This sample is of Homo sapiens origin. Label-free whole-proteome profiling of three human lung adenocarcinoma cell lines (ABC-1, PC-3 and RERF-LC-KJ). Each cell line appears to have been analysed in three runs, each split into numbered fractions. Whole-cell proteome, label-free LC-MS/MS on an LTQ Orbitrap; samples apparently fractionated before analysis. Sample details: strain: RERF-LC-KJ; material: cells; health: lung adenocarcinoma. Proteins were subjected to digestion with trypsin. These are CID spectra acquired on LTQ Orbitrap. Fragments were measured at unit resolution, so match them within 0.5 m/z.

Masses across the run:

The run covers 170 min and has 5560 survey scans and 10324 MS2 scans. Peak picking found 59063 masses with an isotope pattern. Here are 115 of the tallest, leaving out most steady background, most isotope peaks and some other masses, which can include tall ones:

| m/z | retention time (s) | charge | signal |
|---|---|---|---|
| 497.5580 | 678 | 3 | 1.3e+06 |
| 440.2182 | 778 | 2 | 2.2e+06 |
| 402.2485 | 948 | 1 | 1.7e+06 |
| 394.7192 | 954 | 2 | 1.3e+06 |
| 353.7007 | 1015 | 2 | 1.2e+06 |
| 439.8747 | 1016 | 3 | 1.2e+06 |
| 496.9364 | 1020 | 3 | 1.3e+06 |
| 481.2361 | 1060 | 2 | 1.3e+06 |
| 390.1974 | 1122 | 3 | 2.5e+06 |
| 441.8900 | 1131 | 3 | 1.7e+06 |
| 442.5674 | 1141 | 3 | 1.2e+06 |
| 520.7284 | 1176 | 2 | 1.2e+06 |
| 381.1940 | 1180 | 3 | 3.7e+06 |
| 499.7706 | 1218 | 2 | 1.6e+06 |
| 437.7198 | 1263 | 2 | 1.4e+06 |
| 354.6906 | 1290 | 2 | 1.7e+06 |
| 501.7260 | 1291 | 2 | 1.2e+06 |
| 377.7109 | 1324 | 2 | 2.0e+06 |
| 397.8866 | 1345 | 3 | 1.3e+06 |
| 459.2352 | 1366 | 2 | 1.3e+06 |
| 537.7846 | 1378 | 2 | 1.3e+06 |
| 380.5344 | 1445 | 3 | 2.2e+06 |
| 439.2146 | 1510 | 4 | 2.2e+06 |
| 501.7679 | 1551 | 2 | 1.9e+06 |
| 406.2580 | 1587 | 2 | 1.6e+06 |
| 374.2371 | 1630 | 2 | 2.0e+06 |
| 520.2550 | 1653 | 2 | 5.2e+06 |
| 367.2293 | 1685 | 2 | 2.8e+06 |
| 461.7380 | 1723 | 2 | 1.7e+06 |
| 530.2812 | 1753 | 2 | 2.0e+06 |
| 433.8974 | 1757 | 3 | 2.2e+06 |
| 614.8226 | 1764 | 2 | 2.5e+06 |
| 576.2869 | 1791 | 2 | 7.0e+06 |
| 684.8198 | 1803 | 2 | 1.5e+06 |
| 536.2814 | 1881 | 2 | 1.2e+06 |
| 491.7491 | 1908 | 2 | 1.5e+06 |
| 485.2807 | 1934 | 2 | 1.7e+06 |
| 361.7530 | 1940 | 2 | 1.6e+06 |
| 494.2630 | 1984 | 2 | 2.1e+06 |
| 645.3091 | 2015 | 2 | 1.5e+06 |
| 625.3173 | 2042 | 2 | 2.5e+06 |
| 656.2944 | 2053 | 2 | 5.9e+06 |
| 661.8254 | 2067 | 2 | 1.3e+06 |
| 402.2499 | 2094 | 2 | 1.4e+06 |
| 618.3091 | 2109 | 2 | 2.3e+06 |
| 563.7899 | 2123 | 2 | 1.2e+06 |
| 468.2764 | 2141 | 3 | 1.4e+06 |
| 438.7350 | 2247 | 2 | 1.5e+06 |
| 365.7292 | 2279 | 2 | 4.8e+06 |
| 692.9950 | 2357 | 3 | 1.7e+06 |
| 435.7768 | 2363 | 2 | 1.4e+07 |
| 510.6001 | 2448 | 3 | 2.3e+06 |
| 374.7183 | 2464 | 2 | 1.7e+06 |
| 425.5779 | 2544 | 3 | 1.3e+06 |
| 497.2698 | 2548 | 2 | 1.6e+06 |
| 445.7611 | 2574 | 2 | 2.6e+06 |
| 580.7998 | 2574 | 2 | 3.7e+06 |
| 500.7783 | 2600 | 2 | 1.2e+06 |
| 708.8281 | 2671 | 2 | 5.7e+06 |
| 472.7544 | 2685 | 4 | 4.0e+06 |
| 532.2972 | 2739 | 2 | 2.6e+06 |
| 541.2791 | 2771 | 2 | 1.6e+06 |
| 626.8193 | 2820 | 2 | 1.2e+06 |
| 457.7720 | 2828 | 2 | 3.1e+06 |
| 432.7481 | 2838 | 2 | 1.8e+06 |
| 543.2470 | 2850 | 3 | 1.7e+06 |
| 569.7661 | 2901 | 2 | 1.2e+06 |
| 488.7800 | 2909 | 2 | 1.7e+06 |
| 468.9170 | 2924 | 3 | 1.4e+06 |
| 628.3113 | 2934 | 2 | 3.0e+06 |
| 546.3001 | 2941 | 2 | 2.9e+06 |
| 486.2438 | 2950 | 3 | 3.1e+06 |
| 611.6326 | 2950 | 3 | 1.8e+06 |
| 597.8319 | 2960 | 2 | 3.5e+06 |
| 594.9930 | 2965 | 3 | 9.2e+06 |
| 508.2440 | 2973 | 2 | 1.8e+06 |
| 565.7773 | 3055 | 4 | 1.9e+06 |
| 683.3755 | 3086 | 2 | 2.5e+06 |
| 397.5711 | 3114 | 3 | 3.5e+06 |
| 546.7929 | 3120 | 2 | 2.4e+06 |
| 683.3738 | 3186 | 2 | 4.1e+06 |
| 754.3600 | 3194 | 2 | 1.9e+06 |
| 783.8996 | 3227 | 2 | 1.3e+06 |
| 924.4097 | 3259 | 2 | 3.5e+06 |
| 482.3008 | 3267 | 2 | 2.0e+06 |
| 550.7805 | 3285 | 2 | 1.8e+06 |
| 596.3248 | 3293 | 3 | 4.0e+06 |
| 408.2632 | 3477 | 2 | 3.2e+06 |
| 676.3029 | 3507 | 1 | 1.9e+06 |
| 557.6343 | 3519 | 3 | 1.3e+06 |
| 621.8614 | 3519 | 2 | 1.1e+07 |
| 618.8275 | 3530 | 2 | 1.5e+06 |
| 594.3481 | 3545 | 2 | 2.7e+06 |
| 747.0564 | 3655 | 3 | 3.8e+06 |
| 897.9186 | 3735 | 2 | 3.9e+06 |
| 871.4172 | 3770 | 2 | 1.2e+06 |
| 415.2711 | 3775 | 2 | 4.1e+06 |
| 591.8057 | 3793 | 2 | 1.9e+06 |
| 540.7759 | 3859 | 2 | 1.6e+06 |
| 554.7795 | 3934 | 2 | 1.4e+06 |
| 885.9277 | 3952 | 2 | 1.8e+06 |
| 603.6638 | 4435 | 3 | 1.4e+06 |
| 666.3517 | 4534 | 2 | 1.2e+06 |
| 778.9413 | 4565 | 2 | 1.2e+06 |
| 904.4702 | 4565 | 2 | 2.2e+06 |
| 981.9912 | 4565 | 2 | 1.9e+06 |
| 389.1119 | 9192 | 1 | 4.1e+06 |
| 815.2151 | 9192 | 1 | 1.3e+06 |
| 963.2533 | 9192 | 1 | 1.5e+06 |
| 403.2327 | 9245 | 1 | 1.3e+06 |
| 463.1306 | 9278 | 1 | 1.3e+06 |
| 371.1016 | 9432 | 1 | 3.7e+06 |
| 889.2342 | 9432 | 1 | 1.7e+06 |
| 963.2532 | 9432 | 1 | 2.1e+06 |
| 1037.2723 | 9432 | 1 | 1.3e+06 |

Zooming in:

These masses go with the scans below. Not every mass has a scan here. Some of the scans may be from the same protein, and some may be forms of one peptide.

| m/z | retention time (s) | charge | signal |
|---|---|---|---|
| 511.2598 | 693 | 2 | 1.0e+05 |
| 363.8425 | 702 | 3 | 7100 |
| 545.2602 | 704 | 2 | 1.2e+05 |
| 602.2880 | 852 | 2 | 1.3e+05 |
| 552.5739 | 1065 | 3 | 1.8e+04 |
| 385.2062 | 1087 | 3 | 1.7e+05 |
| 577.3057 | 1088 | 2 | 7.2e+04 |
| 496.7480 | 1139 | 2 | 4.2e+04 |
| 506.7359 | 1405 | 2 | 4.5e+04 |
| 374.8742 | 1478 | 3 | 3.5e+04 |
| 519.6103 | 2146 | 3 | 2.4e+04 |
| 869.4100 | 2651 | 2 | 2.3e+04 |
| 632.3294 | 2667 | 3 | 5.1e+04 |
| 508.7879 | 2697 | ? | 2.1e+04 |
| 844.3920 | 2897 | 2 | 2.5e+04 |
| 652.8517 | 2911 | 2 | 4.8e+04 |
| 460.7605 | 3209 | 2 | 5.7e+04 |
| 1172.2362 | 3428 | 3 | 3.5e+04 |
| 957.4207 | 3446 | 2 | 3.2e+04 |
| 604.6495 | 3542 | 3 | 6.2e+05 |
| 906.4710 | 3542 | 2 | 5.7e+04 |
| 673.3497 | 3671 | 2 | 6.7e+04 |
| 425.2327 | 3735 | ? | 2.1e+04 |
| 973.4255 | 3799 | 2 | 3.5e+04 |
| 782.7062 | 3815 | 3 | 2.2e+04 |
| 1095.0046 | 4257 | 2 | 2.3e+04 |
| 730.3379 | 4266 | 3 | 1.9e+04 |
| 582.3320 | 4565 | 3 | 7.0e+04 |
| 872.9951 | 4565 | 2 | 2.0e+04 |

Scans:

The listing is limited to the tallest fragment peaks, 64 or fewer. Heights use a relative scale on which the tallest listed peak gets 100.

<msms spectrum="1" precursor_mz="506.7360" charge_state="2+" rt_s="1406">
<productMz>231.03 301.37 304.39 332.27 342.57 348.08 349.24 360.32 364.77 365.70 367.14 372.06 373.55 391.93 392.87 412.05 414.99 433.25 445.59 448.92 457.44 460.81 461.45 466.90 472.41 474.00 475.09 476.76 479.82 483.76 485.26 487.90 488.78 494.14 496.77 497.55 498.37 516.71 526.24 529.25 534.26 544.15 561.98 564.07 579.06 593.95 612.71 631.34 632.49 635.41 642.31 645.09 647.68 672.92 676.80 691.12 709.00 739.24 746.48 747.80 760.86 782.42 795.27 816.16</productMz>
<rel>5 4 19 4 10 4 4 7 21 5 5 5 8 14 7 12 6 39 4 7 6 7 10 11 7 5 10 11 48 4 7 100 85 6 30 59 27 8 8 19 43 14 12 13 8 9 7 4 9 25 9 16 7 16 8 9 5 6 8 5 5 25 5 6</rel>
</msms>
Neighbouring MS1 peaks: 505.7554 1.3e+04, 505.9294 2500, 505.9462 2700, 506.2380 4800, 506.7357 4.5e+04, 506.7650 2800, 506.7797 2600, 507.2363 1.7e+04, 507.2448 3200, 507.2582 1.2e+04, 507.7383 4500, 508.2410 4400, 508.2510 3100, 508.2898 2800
What each peak is: y6^2+ 391.93, y3 433.25, precursor-18^2+ 497.55, y4 534.26, y5 635.41, y6 782.42
Ranking:
1) ETFTTEER (confidence 0.80)
Protein: 2-oxoadipate dehydrogenase complex component E1 (DHTKD1, Q96HY7), if the peptide is right

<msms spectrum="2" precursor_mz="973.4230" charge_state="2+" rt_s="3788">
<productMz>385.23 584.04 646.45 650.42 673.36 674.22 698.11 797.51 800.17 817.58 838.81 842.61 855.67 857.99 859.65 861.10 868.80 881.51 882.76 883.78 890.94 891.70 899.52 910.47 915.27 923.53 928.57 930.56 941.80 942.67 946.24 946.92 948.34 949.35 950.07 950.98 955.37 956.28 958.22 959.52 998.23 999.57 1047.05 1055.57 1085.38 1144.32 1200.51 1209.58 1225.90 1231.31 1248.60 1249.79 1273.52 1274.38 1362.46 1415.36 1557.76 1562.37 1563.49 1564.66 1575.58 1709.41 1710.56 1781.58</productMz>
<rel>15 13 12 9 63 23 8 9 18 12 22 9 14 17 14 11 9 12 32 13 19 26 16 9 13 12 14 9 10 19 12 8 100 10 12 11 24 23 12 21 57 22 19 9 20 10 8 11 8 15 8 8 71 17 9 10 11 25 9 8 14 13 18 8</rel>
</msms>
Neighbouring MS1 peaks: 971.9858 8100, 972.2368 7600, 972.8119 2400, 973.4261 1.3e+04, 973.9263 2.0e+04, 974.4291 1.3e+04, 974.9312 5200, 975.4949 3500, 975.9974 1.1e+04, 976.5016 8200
What each peak is: y5 584.04, b6 673.36, b6 isotope 674.22, y6 698.11, y7 861.10, b16^2+ or y16-18^2+ 890.94, y8 948.34, y8 isotope 949.35, b9 998.23, b10 1085.38, b11 1248.60, y11 1273.52, y11 isotope 1274.38, b12 1362.46, y16-17 1781.58
Ranking:
1) FSHDADPEVSYNSIFAM(+15.99) (confidence 0.99)
Protein: 26S proteasome non-ATPase regulatory subunit 2 (PSMD2, Q13200)

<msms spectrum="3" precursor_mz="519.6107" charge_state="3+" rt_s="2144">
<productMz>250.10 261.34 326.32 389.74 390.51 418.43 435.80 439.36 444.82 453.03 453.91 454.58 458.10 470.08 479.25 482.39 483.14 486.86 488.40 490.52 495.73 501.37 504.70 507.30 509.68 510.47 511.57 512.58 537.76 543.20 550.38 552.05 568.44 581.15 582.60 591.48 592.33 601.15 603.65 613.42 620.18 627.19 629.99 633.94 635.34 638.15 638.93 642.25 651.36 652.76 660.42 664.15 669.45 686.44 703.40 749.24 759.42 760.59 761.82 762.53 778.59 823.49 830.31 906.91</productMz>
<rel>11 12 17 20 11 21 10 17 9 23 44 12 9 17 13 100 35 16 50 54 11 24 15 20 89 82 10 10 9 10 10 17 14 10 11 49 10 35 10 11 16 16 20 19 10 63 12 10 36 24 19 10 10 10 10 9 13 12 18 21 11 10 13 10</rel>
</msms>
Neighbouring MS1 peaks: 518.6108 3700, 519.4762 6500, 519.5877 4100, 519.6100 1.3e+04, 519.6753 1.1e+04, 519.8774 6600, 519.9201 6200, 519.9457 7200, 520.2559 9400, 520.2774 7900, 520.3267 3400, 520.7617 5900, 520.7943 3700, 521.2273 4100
What each peak is: b7^2+ 389.74, y4 439.36, b8^2+ 453.91, y9^2+ 488.40, y11^2+ 601.15, y6 651.36, b7 778.59
Ranking:
1) DKLPQPVQPDPVSH (confidence 0.55)
Protein: Integrin beta-1 (ITGB1, P05556), if the peptide is right

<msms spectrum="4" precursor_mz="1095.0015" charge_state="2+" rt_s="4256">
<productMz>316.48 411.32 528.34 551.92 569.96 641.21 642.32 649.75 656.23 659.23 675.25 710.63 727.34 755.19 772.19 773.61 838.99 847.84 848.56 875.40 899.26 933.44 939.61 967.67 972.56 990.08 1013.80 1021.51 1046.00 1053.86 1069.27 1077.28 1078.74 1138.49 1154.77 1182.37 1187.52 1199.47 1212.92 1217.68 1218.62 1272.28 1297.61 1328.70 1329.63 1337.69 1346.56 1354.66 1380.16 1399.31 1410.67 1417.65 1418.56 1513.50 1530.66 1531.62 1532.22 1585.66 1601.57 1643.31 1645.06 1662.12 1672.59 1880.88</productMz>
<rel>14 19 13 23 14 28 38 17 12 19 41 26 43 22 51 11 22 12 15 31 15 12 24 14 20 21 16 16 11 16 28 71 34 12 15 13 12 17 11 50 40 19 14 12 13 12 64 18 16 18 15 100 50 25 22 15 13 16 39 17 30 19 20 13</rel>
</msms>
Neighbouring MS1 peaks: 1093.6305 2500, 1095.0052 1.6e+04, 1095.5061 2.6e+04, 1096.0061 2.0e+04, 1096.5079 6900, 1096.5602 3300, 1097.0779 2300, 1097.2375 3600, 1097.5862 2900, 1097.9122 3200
What each peak is: y4 528.34, b7-18 641.21, b7-17 642.32, b7 659.23, y5 675.25, b8-17 755.19, b8 772.19, y7 875.40, b11-17 1069.27, b12-18 1182.37, y10-18 1199.47, y10 1217.68, y10 isotope 1218.62, b13-17 1297.61, y11-17 1329.63, y11 1346.56, y12 1417.65, y12 isotope 1418.56, y13 1530.66, y13 isotope 1531.62, y14 1601.57, y15 1672.59
Ranking:
1) DDSQAAAIAENNNSIM(+15.99)SFFK (confidence 0.90)
Protein: Breast carcinoma-amplified sequence 1 (BCAS1, O75363)

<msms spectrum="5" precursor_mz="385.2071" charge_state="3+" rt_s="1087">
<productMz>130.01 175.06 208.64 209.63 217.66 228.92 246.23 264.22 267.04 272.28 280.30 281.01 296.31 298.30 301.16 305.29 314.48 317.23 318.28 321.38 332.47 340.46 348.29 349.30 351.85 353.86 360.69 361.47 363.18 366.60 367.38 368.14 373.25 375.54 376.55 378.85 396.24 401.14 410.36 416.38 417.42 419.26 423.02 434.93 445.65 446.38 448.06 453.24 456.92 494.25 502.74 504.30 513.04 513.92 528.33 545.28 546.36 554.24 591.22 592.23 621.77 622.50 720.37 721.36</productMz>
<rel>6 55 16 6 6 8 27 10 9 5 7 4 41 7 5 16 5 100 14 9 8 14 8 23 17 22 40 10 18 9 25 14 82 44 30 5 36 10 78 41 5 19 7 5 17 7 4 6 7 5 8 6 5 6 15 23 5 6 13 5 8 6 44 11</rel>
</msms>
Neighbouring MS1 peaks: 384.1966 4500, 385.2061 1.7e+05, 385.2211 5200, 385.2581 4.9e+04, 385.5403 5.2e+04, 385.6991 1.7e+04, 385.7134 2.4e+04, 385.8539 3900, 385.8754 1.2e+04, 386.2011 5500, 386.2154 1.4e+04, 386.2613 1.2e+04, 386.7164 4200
What each peak is: y1 175.06, y4^2+ 208.64, y2 246.23, b5-18^2+ 296.31, b5^2+ 305.29, y3 317.23, b6-18^2+ 360.69, b7-18^2+ 410.36, y4 416.38, y4 isotope 417.42, b7^2+ 419.26, y8^2+ 434.93, y9^2+ 513.04, y5 545.28, y5 isotope 546.36
Ranking:
1) ERPPEEVAAR (confidence 0.90)
2) KTSQSTSVSTK (confidence 0.05)
Protein: MICOS complex subunit MIC60 (IMMT, Q16891)

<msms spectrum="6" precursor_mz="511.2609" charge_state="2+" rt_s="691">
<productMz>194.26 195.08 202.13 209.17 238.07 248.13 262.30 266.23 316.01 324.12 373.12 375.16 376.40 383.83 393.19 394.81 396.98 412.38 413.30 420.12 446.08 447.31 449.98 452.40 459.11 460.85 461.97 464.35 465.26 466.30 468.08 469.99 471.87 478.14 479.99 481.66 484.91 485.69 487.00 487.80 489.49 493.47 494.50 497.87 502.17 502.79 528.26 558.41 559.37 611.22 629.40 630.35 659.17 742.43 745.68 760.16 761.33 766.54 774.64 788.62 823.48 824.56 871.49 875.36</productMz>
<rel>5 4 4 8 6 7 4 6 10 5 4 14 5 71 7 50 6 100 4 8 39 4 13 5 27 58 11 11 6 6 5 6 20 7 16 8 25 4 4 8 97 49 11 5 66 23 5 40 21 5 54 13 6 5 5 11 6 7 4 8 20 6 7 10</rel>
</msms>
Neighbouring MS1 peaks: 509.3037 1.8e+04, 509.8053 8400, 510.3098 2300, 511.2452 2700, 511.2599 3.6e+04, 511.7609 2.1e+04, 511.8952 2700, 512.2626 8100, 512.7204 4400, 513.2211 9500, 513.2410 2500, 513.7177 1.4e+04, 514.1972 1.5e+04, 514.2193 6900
What each peak is: b3-18 238.07, y2 262.30, b4-18 375.16, y7^2+ 383.83, b4 393.19, y8^2+ 412.38, y9^2+ 460.85, b5 464.35, precursor-18^2+ 502.17, y5 558.41, y6 629.40, y6 isotope 630.35, b8-18 742.43, y7 766.54, y8 823.48, y8 isotope 824.56, b9 875.36
Ranking:
1) TPGHAPAQDK (confidence 0.99)
Protein: Breast carcinoma-amplified sequence 1 (BCAS1, O75363)

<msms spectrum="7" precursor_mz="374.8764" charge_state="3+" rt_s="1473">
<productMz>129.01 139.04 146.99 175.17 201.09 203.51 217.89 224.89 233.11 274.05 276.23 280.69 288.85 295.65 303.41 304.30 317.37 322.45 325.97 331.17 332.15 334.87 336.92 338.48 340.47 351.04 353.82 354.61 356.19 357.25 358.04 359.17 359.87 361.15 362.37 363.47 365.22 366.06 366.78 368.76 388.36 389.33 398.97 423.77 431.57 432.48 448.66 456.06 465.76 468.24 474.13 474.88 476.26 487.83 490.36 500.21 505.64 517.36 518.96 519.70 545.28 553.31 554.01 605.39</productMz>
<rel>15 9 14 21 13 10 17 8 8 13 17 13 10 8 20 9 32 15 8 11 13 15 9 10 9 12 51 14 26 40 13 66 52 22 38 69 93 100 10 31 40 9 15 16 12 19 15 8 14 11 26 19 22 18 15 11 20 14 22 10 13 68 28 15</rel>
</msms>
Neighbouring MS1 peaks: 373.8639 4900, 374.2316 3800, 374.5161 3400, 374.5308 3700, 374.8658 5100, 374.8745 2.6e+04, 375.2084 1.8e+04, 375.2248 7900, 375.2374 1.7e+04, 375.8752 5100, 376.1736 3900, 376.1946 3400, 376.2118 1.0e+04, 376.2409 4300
What each peak is: y1 175.17, y2 or b2 276.23, b4^2+ 280.69, b6^2+ 359.87, b8^2+ 474.88
Ranking:
1) QFKRTGETR (confidence 0.65)
Protein: Multiple epidermal growth factor-like domains protein 8 (MEGF8, Q7Z7M0), if the peptide is right

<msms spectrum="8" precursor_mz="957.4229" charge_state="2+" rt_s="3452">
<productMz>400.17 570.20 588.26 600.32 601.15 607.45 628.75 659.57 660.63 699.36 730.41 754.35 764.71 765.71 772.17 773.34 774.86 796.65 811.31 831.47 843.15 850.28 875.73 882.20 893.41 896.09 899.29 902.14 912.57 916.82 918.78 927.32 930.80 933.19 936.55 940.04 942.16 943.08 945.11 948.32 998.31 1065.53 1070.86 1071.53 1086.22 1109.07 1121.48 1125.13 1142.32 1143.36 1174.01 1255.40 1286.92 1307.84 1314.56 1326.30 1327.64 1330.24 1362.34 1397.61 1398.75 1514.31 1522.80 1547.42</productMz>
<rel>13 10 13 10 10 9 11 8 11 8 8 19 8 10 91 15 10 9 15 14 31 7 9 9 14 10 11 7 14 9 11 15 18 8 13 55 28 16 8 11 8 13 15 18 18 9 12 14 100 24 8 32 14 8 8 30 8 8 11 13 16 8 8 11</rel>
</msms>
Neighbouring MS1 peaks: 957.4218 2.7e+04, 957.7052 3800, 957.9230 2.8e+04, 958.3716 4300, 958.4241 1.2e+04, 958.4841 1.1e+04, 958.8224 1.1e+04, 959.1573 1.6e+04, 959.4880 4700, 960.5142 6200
Compared with scan 4, the neutral mass is about 275.16 Da lighter. Shared peaks include that scan's b8. Shifted by that mass: scan 4's y5 to 400.17 (y3 here), y7 to 600.32 (y5 here), y10 to 942.16 (y8 here), y11 to 1071.53 (y9 here), y12 to 1142.32 (y10 here).
What each peak is: y3 400.17, b6-18 570.20, b6 588.26, y5 600.32, b8-18 754.35, b8 772.17, b8 isotope 773.34, b9 843.15, y8 942.16, y8 isotope 943.08, precursor-18^2+ 948.32, y9 1071.53, b11 1086.22, y10 1142.32, y10 isotope 1143.36, y11 1255.40, b13 1314.56, y12 1326.30, y13 1397.61
Ranking:
1) DDSQAAAIAENNNSIM(+15.99)SF (confidence 0.99)
Protein: Breast carcinoma-amplified sequence 1 (BCAS1, O75363)

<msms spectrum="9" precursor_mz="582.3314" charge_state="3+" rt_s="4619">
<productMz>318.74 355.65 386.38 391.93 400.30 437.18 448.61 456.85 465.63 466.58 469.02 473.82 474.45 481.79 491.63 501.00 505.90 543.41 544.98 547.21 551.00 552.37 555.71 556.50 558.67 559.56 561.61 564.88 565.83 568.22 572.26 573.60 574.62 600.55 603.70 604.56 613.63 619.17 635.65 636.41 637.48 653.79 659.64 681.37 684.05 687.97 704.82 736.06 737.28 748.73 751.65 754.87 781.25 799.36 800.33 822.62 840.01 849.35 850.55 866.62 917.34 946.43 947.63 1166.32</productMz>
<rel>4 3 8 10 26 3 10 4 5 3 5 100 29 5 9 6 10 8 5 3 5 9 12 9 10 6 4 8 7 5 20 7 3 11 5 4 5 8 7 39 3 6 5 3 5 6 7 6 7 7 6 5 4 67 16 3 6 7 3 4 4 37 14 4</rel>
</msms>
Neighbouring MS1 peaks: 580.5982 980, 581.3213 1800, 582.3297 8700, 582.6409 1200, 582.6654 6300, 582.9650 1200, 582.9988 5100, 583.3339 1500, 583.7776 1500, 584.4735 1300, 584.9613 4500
What each peak is: b7^2+ 400.30, b8^2+ 448.61, y8^2+ 473.82, b10^2+ or y9^2+ 555.71, b6 636.41, b6 isotope 637.48, b7 799.36, b7 isotope 800.33, y7 849.35, y8 946.43, y8 isotope 947.63
Ranking:
1) HSQLIGYPITLFVEK (confidence 0.99)
Protein: Heat shock protein HSP 90-alpha A2 (HSP90AA2P, Q14568)

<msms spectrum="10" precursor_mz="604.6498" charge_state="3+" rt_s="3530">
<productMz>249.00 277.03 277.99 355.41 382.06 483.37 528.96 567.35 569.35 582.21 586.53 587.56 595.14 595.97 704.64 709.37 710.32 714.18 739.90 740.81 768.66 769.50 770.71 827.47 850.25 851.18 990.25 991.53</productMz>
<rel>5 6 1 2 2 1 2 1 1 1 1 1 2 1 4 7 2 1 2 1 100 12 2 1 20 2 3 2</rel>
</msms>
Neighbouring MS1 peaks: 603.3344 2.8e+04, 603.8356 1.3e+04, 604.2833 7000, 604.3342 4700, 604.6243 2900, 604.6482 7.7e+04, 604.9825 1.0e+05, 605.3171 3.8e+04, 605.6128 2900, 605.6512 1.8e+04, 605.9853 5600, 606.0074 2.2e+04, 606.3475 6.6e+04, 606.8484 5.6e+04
What each peak is: a2 249.00, b2 277.03, y5-17 595.14, y12^2+ 704.64, y6 709.37, y6 isotope 710.32, y14^2+ 768.66, y15^2+ 850.25, b9 990.25
Ranking:
1) IYGADDIELLPEAQHK (confidence 0.90)
Protein: C-1-tetrahydrofolate synthase, cytoplasmic (MTHFD1, P11586)

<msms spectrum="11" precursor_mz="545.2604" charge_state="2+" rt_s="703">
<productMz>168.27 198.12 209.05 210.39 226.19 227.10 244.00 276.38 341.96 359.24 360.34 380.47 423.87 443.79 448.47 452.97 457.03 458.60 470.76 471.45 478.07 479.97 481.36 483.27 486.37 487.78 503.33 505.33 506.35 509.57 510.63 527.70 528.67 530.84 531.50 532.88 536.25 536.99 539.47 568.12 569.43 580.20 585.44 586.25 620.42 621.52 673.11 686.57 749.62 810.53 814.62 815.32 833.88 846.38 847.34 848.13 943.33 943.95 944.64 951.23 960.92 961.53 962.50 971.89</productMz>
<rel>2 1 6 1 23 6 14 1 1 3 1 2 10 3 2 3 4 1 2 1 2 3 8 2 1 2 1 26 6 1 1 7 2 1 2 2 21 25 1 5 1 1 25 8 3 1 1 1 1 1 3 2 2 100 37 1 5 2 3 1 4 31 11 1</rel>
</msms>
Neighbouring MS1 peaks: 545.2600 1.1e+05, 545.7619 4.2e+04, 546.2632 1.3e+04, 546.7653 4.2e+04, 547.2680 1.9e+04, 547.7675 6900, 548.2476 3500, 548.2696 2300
What each peak is: b2-18 226.19, b2 244.00, y8^2+ 423.87, y9^2+ 481.36, y5 505.33, y5 isotope 506.35, precursor-18^2+ 536.25, b5-17 568.12, b5 585.44, b5 isotope 586.25, y6 620.42, y6 isotope 621.52, b8 814.62, y8 846.38, y8 isotope 847.34, y9 961.53, y9 isotope 962.50
Ranking:
1) KDPEDTGAEK (confidence 0.99)
Protein: Breast carcinoma-amplified sequence 1 (BCAS1, O75363)

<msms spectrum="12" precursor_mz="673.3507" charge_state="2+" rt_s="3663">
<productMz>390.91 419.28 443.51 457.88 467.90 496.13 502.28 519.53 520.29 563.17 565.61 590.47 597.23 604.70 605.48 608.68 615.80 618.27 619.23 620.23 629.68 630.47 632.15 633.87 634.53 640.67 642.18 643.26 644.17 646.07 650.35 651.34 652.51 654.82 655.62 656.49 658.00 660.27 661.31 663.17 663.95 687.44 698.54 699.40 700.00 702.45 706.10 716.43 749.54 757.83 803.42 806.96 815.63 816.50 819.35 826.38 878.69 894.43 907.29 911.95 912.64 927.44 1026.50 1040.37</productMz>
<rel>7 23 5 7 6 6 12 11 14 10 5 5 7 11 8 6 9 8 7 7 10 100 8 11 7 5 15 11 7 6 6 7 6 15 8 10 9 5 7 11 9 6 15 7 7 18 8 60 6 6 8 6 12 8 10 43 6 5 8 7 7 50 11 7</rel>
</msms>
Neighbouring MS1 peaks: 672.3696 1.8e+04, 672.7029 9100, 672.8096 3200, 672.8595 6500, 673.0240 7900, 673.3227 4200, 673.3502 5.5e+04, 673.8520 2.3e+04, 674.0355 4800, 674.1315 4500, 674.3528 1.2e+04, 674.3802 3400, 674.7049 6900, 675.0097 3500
What each peak is: b4 or y4 419.28, b5-18 502.28, b5 520.29, y7 630.47, b7 716.43, y9 826.38, y10 927.44, b11 1026.50
Ranking:
1) ASFITPVPGGVGPM(+15.99) (confidence 0.70)
Protein: C-1-tetrahydrofolate synthase, cytoplasmic (MTHFD1, P11586), if the peptide is right

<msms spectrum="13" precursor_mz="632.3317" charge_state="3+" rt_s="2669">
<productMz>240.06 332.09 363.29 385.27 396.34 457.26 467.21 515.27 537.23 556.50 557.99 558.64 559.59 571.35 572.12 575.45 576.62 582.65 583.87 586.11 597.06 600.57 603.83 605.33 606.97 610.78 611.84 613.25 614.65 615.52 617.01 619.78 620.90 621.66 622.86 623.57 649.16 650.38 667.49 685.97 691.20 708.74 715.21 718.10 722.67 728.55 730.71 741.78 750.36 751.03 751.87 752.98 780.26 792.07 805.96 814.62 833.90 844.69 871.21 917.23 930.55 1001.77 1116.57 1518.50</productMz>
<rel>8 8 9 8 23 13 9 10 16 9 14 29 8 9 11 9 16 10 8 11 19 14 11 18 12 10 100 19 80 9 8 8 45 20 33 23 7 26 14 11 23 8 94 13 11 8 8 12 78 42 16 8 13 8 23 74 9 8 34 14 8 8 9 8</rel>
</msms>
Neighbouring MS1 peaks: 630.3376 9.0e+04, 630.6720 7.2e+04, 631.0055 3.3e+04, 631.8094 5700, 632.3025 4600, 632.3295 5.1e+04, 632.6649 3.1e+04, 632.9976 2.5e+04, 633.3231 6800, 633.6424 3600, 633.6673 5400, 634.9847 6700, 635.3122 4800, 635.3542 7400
What each peak is: a3 240.06, y3 363.29, b4 396.34, b5 467.21, y10^2+ 558.64, b12^2+ 605.33, y11^2+ 614.65, y12^2+ or b7-17 650.38, b7 667.49, y13^2+ 715.21, y14^2+ 750.36, b8 780.26, y15^2+ 814.62, y16^2+ 871.21
Ranking:
1) GPLQAEALSVNESHVTSR (confidence 0.99)
Protein: Golgin subfamily A member 1 (GOLGA1, Q92805)

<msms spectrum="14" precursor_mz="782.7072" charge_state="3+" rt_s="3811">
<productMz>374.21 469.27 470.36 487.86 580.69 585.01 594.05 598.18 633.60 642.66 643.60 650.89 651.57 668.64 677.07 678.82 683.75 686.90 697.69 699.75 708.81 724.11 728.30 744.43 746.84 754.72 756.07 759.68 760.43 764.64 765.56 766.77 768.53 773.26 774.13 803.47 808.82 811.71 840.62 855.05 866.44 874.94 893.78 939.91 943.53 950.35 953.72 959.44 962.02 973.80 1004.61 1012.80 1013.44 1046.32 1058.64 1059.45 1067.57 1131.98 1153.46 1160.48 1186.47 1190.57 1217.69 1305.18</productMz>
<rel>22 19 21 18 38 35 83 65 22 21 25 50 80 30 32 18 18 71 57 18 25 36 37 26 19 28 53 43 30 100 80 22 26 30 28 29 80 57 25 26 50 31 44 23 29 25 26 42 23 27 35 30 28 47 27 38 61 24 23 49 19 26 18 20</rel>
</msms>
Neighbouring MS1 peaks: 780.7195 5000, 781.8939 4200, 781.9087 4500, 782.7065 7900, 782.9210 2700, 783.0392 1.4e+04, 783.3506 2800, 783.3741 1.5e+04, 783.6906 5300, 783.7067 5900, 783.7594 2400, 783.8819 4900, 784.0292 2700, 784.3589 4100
What each peak is: y3 469.27, y7^2+ 487.86, b10^2+ 580.69, y9^2+ 594.05, y4 598.18, y10^2+ 650.89, b12^2+ 686.90, y11^2+ 724.11, b13^2+ 768.53, b15^2+ 874.94, b16^2+ 939.91, y15^2+ 950.35, b17^2+ 1012.80, b9 1046.32, y17-18^2+ 1058.64, y17^2+ 1067.57, b10 1160.48, y9 1186.47
Ranking:
1) IVAYHDSIM(+15.99)NPDYNVEFFR (confidence 0.98)
Protein: SUMO-activating enzyme subunit 2 (UBA2, Q9UBT2)

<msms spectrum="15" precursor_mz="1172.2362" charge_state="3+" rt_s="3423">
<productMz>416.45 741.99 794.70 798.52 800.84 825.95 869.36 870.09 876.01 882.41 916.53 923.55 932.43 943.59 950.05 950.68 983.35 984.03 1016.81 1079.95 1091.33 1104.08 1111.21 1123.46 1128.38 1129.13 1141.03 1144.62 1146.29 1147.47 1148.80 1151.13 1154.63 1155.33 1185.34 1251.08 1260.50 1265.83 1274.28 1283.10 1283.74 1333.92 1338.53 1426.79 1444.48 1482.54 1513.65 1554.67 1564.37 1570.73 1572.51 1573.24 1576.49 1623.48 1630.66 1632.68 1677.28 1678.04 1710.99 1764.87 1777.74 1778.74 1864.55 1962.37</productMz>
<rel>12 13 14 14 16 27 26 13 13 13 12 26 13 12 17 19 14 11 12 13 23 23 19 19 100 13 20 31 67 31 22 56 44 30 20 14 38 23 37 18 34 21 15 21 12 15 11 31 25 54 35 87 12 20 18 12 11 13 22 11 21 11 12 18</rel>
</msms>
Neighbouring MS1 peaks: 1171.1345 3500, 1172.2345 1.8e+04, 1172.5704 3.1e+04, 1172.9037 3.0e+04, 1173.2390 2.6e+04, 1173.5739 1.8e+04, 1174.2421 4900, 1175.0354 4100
What each peak is: y13^2+ 741.99, y15^2+ 825.95, y16^2+ 869.36, b10-18 932.43, y18-18^2+ 983.35, b21^2+ 1016.81, b23-18^2+ or y20^2+ 1079.95, y9 1123.46, y21^2+ 1128.38, b12 1146.29, b12 isotope 1147.47, y22^2+ 1185.34, b13 1260.50, y24^2+ 1283.10, y25^2+ 1333.92, y11 1338.53, b15 1444.48, y13 1482.54, b16-18 1513.65, b31^2+ 1570.73, y30^2+ 1573.24, b17 1630.66, y15-18 1632.68, b18 1777.74, b18 isotope 1778.74
Ranking:
1) SVPSPGPLNTPVNPSSVM(+15.99)SPAGSSQAEEQQYLDK (confidence 0.90)
Protein: Mediator of RNA polymerase II transcription subunit 15 (MED15, Q96RN5)

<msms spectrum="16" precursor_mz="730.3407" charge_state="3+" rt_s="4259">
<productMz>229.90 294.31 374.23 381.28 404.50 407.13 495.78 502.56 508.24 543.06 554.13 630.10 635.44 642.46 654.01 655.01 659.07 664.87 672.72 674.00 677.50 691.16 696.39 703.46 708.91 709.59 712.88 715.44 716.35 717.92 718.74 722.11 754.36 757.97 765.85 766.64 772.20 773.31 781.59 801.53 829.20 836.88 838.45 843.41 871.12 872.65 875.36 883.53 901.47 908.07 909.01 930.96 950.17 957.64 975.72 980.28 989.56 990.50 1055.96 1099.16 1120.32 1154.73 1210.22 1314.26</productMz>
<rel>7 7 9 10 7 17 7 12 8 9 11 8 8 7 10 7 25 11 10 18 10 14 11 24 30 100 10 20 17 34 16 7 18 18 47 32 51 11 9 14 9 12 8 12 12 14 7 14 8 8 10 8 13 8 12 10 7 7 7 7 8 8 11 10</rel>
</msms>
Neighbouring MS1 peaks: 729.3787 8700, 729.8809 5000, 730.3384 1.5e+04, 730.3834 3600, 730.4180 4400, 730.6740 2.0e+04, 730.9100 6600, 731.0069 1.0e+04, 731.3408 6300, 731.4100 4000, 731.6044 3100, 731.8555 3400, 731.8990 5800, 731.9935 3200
Same neutral mass as scan 4, at another charge and at about the same time. Shared peaks include scan 4's b7, b8 and y7.
What each peak is: b7 659.07, y11-18^2+ 664.87, y11^2+ 674.00, y12^2+ 709.59, b8-18 754.36, b15^2+ 757.97, y13^2+ 765.85, b8 772.20, b8 isotope 773.31, y14^2+ 801.53, y15^2+ 836.88, b9 843.41, y16^2+ 872.65, y7 875.36, y18^2+ 980.28, y8 989.56, b13 1314.26
Ranking:
1) DDSQAAAIAENNNSIM(+15.99)SFFK (confidence 0.99)
Protein: Breast carcinoma-amplified sequence 1 (BCAS1, O75363)

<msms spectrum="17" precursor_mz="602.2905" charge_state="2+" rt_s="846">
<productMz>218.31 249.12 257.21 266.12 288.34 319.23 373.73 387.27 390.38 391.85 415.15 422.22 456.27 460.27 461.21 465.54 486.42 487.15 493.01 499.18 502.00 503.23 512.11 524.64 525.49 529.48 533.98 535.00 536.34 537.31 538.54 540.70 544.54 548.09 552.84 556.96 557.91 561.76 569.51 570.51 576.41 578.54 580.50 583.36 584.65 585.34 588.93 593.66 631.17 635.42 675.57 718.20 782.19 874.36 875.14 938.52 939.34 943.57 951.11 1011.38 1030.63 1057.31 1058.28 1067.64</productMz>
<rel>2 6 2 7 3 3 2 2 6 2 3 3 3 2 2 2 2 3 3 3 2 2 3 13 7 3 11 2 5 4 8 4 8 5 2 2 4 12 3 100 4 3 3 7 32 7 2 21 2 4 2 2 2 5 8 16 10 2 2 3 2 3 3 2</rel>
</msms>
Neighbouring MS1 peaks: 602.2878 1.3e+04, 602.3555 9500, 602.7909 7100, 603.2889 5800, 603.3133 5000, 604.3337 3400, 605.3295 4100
What each peak is: none made
Ranking: no peptide assigned

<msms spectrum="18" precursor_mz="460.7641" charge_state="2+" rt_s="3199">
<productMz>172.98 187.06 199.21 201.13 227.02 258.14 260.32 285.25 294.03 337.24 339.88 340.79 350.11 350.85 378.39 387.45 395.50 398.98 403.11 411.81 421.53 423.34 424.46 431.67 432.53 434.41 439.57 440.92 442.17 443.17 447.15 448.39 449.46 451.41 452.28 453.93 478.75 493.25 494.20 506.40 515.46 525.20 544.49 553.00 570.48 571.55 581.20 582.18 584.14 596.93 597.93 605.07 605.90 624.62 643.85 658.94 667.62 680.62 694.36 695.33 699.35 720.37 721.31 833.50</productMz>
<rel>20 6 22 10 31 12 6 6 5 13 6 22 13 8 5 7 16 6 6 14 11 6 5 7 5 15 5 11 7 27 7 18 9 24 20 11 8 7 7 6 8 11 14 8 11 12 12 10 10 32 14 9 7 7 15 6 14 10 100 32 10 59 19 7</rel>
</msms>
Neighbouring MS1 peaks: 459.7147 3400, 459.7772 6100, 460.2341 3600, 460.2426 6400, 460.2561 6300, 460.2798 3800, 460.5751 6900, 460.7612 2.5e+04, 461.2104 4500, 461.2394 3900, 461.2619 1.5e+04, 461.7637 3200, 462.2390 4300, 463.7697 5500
What each peak is: a2 199.21, b2 227.02, y2 294.03, b5 570.48, y5 581.20, y6 694.36, y6 isotope 695.33
Ranking:
1) LLLETGM(+15.99)K (confidence 0.98)
Protein: Rho GTPase-activating protein 17 (ARHGAP17, Q68EM7)

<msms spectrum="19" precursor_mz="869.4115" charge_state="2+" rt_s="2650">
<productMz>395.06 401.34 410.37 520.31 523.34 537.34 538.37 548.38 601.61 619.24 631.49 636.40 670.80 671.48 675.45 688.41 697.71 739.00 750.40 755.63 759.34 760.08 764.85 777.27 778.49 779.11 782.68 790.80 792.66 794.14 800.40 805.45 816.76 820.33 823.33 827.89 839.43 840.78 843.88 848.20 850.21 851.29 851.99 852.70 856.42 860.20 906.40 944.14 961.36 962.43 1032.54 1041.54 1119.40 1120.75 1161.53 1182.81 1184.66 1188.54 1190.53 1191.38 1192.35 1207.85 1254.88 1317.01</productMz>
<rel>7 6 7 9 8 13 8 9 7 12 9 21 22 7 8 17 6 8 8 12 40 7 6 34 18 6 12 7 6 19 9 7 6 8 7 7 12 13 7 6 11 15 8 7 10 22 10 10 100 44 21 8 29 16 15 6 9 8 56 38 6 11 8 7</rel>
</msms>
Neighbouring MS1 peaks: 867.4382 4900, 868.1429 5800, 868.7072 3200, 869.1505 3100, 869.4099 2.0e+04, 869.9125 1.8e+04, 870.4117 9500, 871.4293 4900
What each peak is: a5 or y4-17 520.31, y4 537.34, b5 548.38, b6 619.24, y5 636.40, b7-18 688.41, b8-18 759.34, b8 777.27, b9-18 856.42, precursor-18^2+ 860.20, y8 961.36, y8 isotope 962.43, y9 1032.54, y10 1119.40, y11 1190.53, y11 isotope 1191.38
Ranking:
1) FDEGVASAPEVVDM(+15.99)QK (confidence 0.90)
Protein: Activating signal cointegrator 1 complex subunit 2 (ASCC2, Q9H1I8)

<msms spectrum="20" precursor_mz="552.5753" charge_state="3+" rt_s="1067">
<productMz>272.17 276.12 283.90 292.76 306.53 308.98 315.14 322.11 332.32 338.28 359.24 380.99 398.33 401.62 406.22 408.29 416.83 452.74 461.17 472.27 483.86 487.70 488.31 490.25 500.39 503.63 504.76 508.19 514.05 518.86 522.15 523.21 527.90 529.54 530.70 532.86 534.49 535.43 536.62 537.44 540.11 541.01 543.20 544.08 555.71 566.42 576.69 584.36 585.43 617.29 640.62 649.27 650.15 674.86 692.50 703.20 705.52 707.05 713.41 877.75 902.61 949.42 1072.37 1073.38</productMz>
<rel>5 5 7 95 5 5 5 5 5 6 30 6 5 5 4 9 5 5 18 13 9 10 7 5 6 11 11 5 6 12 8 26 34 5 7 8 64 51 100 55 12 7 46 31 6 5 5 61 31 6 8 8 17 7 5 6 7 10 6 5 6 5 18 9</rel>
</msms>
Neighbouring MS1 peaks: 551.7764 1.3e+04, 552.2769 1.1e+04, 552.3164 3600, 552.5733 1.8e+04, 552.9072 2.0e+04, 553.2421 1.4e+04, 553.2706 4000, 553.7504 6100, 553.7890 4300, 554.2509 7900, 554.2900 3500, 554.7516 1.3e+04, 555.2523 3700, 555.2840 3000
What each peak is: y2 272.17, y5^2+ 292.76, y3 359.24, b3 398.33, b8^2+ 472.27, b9-18^2+ 527.90, b9^2+ 536.62, y5-18 566.42, y5 584.36, b11-18^2+ or b11-17^2+ 640.62, b11^2+ 649.27, y6 713.41, b9 1072.37, b9 isotope 1073.38
Ranking:
1) LM(+15.99)HGDEDEEPQSPR (confidence 0.98)
Protein: Pyridoxal-dependent decarboxylase domain-containing protein 1 (PDXDC1, Q6P996) (or a close relative)

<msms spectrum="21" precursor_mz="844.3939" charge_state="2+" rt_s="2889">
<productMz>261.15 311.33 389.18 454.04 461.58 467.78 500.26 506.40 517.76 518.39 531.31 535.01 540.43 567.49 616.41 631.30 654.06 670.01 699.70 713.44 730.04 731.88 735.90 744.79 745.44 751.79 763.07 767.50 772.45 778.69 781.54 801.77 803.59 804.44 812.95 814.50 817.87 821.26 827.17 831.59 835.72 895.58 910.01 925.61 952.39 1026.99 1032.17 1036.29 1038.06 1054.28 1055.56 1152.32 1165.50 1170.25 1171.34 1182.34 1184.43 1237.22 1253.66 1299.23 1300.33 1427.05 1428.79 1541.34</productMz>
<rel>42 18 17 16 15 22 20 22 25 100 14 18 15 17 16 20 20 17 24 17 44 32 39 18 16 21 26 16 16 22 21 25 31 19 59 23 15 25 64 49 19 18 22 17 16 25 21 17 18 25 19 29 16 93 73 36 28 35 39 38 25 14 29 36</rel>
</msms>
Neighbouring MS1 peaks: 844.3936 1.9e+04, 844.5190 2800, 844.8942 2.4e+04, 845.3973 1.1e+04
What each peak is: y2 261.15, y3 389.18, y5 631.30, b7 763.07, b8 910.01, y8-18 1036.29, y8 1054.28, b10-18 1152.32, b10 1170.25, b10 isotope 1171.34, y9 1182.34, y10 1253.66, b11 1299.23, b11 isotope 1300.33, b13 1541.34
Ranking:
1) AESFAQEM(+15.99)FIEQNK (confidence 0.99)
Protein: Shootin-1 (SHTN1, A0MZ66)

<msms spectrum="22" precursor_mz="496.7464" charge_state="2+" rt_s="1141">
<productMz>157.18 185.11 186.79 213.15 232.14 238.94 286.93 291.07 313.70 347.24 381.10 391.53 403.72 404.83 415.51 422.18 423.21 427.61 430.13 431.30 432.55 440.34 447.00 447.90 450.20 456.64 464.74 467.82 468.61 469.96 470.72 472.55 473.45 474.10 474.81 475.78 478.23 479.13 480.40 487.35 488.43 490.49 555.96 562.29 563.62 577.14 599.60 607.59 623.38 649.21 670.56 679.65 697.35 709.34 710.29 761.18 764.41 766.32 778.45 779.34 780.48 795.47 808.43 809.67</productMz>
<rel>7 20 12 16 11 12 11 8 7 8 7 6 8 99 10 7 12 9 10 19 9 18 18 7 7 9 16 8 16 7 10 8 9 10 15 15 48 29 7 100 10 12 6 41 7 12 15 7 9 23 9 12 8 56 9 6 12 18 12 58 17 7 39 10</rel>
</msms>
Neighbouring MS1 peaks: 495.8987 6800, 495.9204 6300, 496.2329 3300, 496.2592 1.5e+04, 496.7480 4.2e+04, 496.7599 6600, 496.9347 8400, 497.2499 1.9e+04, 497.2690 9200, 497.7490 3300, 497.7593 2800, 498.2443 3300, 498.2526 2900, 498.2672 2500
What each peak is: b2 185.11, y2 232.14, y7^2+ 404.83, b4 431.30, y8^2+ 440.34, precursor-18^2+ 487.35, y5 562.29, y6 709.34, y6 isotope 710.29, y7 808.43
Ranking:
1) LAVM(+15.99)DSQGR (confidence 0.99)
Protein: Epidermal growth factor receptor kinase substrate 8-like protein 1 (EPS8L1, Q8TE68)

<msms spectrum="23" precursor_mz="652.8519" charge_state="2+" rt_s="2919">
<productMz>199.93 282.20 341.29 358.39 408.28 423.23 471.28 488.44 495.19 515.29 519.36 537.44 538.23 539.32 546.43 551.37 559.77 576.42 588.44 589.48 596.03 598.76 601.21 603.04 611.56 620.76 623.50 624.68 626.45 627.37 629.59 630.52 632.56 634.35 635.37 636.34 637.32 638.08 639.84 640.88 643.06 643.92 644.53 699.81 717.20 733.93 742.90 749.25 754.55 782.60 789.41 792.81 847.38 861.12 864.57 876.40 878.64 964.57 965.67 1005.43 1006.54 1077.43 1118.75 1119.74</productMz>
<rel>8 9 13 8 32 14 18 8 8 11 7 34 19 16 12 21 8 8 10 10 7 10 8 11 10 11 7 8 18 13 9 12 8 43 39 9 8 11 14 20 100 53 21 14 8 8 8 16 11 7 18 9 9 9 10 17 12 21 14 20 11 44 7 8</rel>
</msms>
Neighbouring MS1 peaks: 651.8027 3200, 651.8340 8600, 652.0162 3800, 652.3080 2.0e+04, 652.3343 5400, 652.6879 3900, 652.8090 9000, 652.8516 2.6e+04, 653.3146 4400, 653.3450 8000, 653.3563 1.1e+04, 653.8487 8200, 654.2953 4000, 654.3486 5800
What each peak is: b3 341.29, y3 423.23, b5-18 495.19, y4 551.37, y10^2+ 596.03, b6-18 623.50, b7 754.55, b8-18 864.57, y8 964.57, y8 isotope 965.67, y9 1077.43
Ranking:
1) NILTAQLQEM(+15.99)K (confidence 0.99)
Protein: Golgin subfamily A member 1 (GOLGA1, Q92805)

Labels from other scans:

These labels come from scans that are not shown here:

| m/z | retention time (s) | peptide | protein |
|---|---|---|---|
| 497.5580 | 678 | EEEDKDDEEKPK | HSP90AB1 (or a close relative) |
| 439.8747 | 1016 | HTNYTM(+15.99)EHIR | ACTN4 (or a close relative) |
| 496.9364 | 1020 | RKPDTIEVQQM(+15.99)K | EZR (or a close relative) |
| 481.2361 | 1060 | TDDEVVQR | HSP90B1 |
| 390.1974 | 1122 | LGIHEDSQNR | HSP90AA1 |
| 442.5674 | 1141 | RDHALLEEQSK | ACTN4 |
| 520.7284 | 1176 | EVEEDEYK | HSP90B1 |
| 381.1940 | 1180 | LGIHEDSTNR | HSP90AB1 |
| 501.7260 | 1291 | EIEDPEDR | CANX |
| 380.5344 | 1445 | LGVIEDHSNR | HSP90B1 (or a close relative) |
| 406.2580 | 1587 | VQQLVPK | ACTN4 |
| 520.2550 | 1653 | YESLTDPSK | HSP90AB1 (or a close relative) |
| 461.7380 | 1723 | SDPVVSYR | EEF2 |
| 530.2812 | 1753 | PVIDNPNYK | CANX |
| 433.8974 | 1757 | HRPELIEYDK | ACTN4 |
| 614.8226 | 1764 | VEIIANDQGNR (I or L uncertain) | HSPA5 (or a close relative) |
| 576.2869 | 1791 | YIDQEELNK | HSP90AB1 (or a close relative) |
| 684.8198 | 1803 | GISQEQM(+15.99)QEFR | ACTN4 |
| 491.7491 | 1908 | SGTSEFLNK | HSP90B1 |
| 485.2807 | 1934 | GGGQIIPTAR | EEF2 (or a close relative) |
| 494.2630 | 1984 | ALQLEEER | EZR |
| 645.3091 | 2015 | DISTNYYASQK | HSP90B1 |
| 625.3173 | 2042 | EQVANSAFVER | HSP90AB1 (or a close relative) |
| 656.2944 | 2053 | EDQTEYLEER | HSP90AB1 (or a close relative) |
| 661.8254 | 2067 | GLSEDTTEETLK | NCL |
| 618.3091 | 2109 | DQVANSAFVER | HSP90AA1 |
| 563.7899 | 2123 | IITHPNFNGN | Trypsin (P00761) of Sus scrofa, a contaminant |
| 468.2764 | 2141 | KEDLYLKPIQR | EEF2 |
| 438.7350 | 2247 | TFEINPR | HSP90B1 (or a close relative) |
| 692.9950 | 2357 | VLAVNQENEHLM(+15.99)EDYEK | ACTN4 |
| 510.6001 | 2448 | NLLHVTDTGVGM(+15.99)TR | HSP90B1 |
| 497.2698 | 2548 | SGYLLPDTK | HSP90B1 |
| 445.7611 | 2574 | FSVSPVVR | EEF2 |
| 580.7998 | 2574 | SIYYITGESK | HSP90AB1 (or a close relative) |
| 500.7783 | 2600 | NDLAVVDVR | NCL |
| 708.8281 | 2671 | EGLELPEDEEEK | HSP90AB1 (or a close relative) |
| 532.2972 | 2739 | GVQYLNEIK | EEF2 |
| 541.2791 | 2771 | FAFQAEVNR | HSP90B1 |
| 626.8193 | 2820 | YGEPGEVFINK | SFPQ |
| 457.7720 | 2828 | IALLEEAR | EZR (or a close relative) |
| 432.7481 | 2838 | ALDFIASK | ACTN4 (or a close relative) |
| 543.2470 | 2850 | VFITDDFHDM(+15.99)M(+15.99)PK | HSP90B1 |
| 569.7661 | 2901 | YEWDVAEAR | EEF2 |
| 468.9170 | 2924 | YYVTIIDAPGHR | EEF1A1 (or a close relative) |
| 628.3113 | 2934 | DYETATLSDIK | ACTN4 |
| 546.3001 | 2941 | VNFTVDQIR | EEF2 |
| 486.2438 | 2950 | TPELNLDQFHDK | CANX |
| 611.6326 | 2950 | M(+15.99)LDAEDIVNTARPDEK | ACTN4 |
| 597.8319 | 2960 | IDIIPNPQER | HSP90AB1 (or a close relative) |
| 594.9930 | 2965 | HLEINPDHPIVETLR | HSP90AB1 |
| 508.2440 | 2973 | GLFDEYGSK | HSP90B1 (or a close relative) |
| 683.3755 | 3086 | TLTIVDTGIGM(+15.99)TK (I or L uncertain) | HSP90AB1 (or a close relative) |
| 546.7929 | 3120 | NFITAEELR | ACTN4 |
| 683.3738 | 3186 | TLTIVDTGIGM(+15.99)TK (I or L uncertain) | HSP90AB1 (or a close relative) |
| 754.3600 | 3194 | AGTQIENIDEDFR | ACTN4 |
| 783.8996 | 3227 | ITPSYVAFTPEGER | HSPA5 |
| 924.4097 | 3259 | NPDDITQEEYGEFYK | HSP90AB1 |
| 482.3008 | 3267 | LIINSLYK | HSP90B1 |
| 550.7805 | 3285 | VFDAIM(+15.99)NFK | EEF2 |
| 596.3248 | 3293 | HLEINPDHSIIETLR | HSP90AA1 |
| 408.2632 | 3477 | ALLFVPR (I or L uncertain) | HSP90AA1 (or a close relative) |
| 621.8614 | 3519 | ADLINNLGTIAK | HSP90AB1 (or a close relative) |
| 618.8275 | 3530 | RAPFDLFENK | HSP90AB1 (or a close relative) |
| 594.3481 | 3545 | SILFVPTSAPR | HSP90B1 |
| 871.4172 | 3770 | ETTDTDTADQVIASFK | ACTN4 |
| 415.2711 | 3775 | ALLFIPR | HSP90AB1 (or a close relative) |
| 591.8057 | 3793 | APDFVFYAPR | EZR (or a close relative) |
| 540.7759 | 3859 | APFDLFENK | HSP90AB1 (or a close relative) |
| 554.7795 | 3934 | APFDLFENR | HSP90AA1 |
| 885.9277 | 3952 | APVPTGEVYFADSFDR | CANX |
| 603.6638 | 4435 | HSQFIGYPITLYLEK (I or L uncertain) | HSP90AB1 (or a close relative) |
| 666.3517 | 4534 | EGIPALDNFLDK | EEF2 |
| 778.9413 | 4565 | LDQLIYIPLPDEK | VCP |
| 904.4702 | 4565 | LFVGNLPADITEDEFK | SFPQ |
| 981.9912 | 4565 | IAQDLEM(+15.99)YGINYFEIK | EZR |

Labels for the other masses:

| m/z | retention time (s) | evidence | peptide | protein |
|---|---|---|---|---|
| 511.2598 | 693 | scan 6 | TPGHAPAQDK | BCAS1 |
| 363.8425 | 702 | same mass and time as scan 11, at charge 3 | KDPEDTGAEK | BCAS1 |
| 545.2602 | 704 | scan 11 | KDPEDTGAEK | BCAS1 |
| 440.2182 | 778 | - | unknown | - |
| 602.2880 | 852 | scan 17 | unknown | - |
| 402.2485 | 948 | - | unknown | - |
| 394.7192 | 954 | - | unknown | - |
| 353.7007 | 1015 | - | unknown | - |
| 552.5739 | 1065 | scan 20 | LM(+15.99)HGDEDEEPQSPR | PDXDC1 (or a close relative) |
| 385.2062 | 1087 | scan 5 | ERPPEEVAAR | IMMT |
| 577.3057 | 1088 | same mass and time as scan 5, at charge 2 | ERPPEEVAAR | IMMT |
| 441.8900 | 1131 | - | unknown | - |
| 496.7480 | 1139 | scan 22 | LAVM(+15.99)DSQGR | EPS8L1 |
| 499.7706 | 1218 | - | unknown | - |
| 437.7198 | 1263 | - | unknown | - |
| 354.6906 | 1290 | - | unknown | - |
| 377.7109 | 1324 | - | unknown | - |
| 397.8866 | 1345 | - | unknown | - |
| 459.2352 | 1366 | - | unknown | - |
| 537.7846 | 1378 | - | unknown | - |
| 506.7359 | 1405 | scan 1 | ETFTTEER (uncertain) | DHTKD1, if the peptide is right |
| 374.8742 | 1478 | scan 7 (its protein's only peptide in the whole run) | QFKRTGETR (uncertain) | MEGF8, if the peptide is right (rests on one peptide) |
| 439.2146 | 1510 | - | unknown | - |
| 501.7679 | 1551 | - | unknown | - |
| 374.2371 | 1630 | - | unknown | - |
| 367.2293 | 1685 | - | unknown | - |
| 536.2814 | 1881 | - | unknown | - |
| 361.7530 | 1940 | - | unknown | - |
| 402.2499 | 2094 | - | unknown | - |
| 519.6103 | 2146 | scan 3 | DKLPQPVQPDPVSH (uncertain) | ITGB1, if the peptide is right |
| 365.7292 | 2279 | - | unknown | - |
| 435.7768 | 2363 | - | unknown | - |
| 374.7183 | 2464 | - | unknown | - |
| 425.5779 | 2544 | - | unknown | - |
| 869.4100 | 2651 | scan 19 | FDEGVASAPEVVDM(+15.99)QK | ASCC2 |
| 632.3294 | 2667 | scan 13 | GPLQAEALSVNESHVTSR | GOLGA1 |
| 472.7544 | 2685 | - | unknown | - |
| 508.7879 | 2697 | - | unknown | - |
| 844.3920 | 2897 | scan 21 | AESFAQEM(+15.99)FIEQNK | SHTN1 |
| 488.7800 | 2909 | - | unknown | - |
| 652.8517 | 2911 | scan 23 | NILTAQLQEM(+15.99)K | GOLGA1 |
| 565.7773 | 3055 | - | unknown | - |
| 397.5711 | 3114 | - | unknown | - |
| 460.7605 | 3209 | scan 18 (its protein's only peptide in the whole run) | LLLETGM(+15.99)K | ARHGAP17 (rests on one peptide) |
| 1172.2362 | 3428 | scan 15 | SVPSPGPLNTPVNPSSVM(+15.99)SPAGSSQAEEQQYLDK | MED15 |
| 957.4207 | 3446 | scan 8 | DDSQAAAIAENNNSIM(+15.99)SF | BCAS1 |
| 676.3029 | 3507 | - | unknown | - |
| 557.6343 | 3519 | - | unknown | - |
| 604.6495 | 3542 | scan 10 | IYGADDIELLPEAQHK | MTHFD1 |
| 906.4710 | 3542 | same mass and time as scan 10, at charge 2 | IYGADDIELLPEAQHK | MTHFD1 |
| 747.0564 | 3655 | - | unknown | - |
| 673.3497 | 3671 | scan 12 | ASFITPVPGGVGPM(+15.99) (uncertain) | MTHFD1, if the peptide is right |
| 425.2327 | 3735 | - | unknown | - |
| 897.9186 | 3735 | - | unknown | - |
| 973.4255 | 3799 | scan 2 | FSHDADPEVSYNSIFAM(+15.99) | PSMD2 |
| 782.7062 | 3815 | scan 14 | IVAYHDSIM(+15.99)NPDYNVEFFR | UBA2 |
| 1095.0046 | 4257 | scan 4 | DDSQAAAIAENNNSIM(+15.99)SFFK | BCAS1 |
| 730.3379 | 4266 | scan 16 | DDSQAAAIAENNNSIM(+15.99)SFFK | BCAS1 |
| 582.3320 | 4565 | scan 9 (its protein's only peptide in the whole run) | HSQLIGYPITLFVEK | HSP90AA2P (rests on one peptide) |
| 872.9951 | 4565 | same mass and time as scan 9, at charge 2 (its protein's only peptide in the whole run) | HSQLIGYPITLFVEK | HSP90AA2P (rests on one peptide) |
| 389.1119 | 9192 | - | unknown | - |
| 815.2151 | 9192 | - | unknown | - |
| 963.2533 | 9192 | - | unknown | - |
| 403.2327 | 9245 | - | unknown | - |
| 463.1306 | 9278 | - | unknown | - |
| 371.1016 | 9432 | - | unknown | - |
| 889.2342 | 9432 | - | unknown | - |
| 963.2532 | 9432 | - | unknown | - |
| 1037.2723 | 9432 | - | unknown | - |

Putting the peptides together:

- Scans 4, 6, 8, 11 and 16: 4 peptides of Breast carcinoma-amplified sequence 1 (BCAS1, O75363). These scans cover residues 153-162, 273-292 and 304-313 of its 584 residues.
- Scans 13 and 23: 2 peptides of Golgin subfamily A member 1 (GOLGA1, Q92805). These scans cover residues 147-157 and 574-591 of its 767 residues.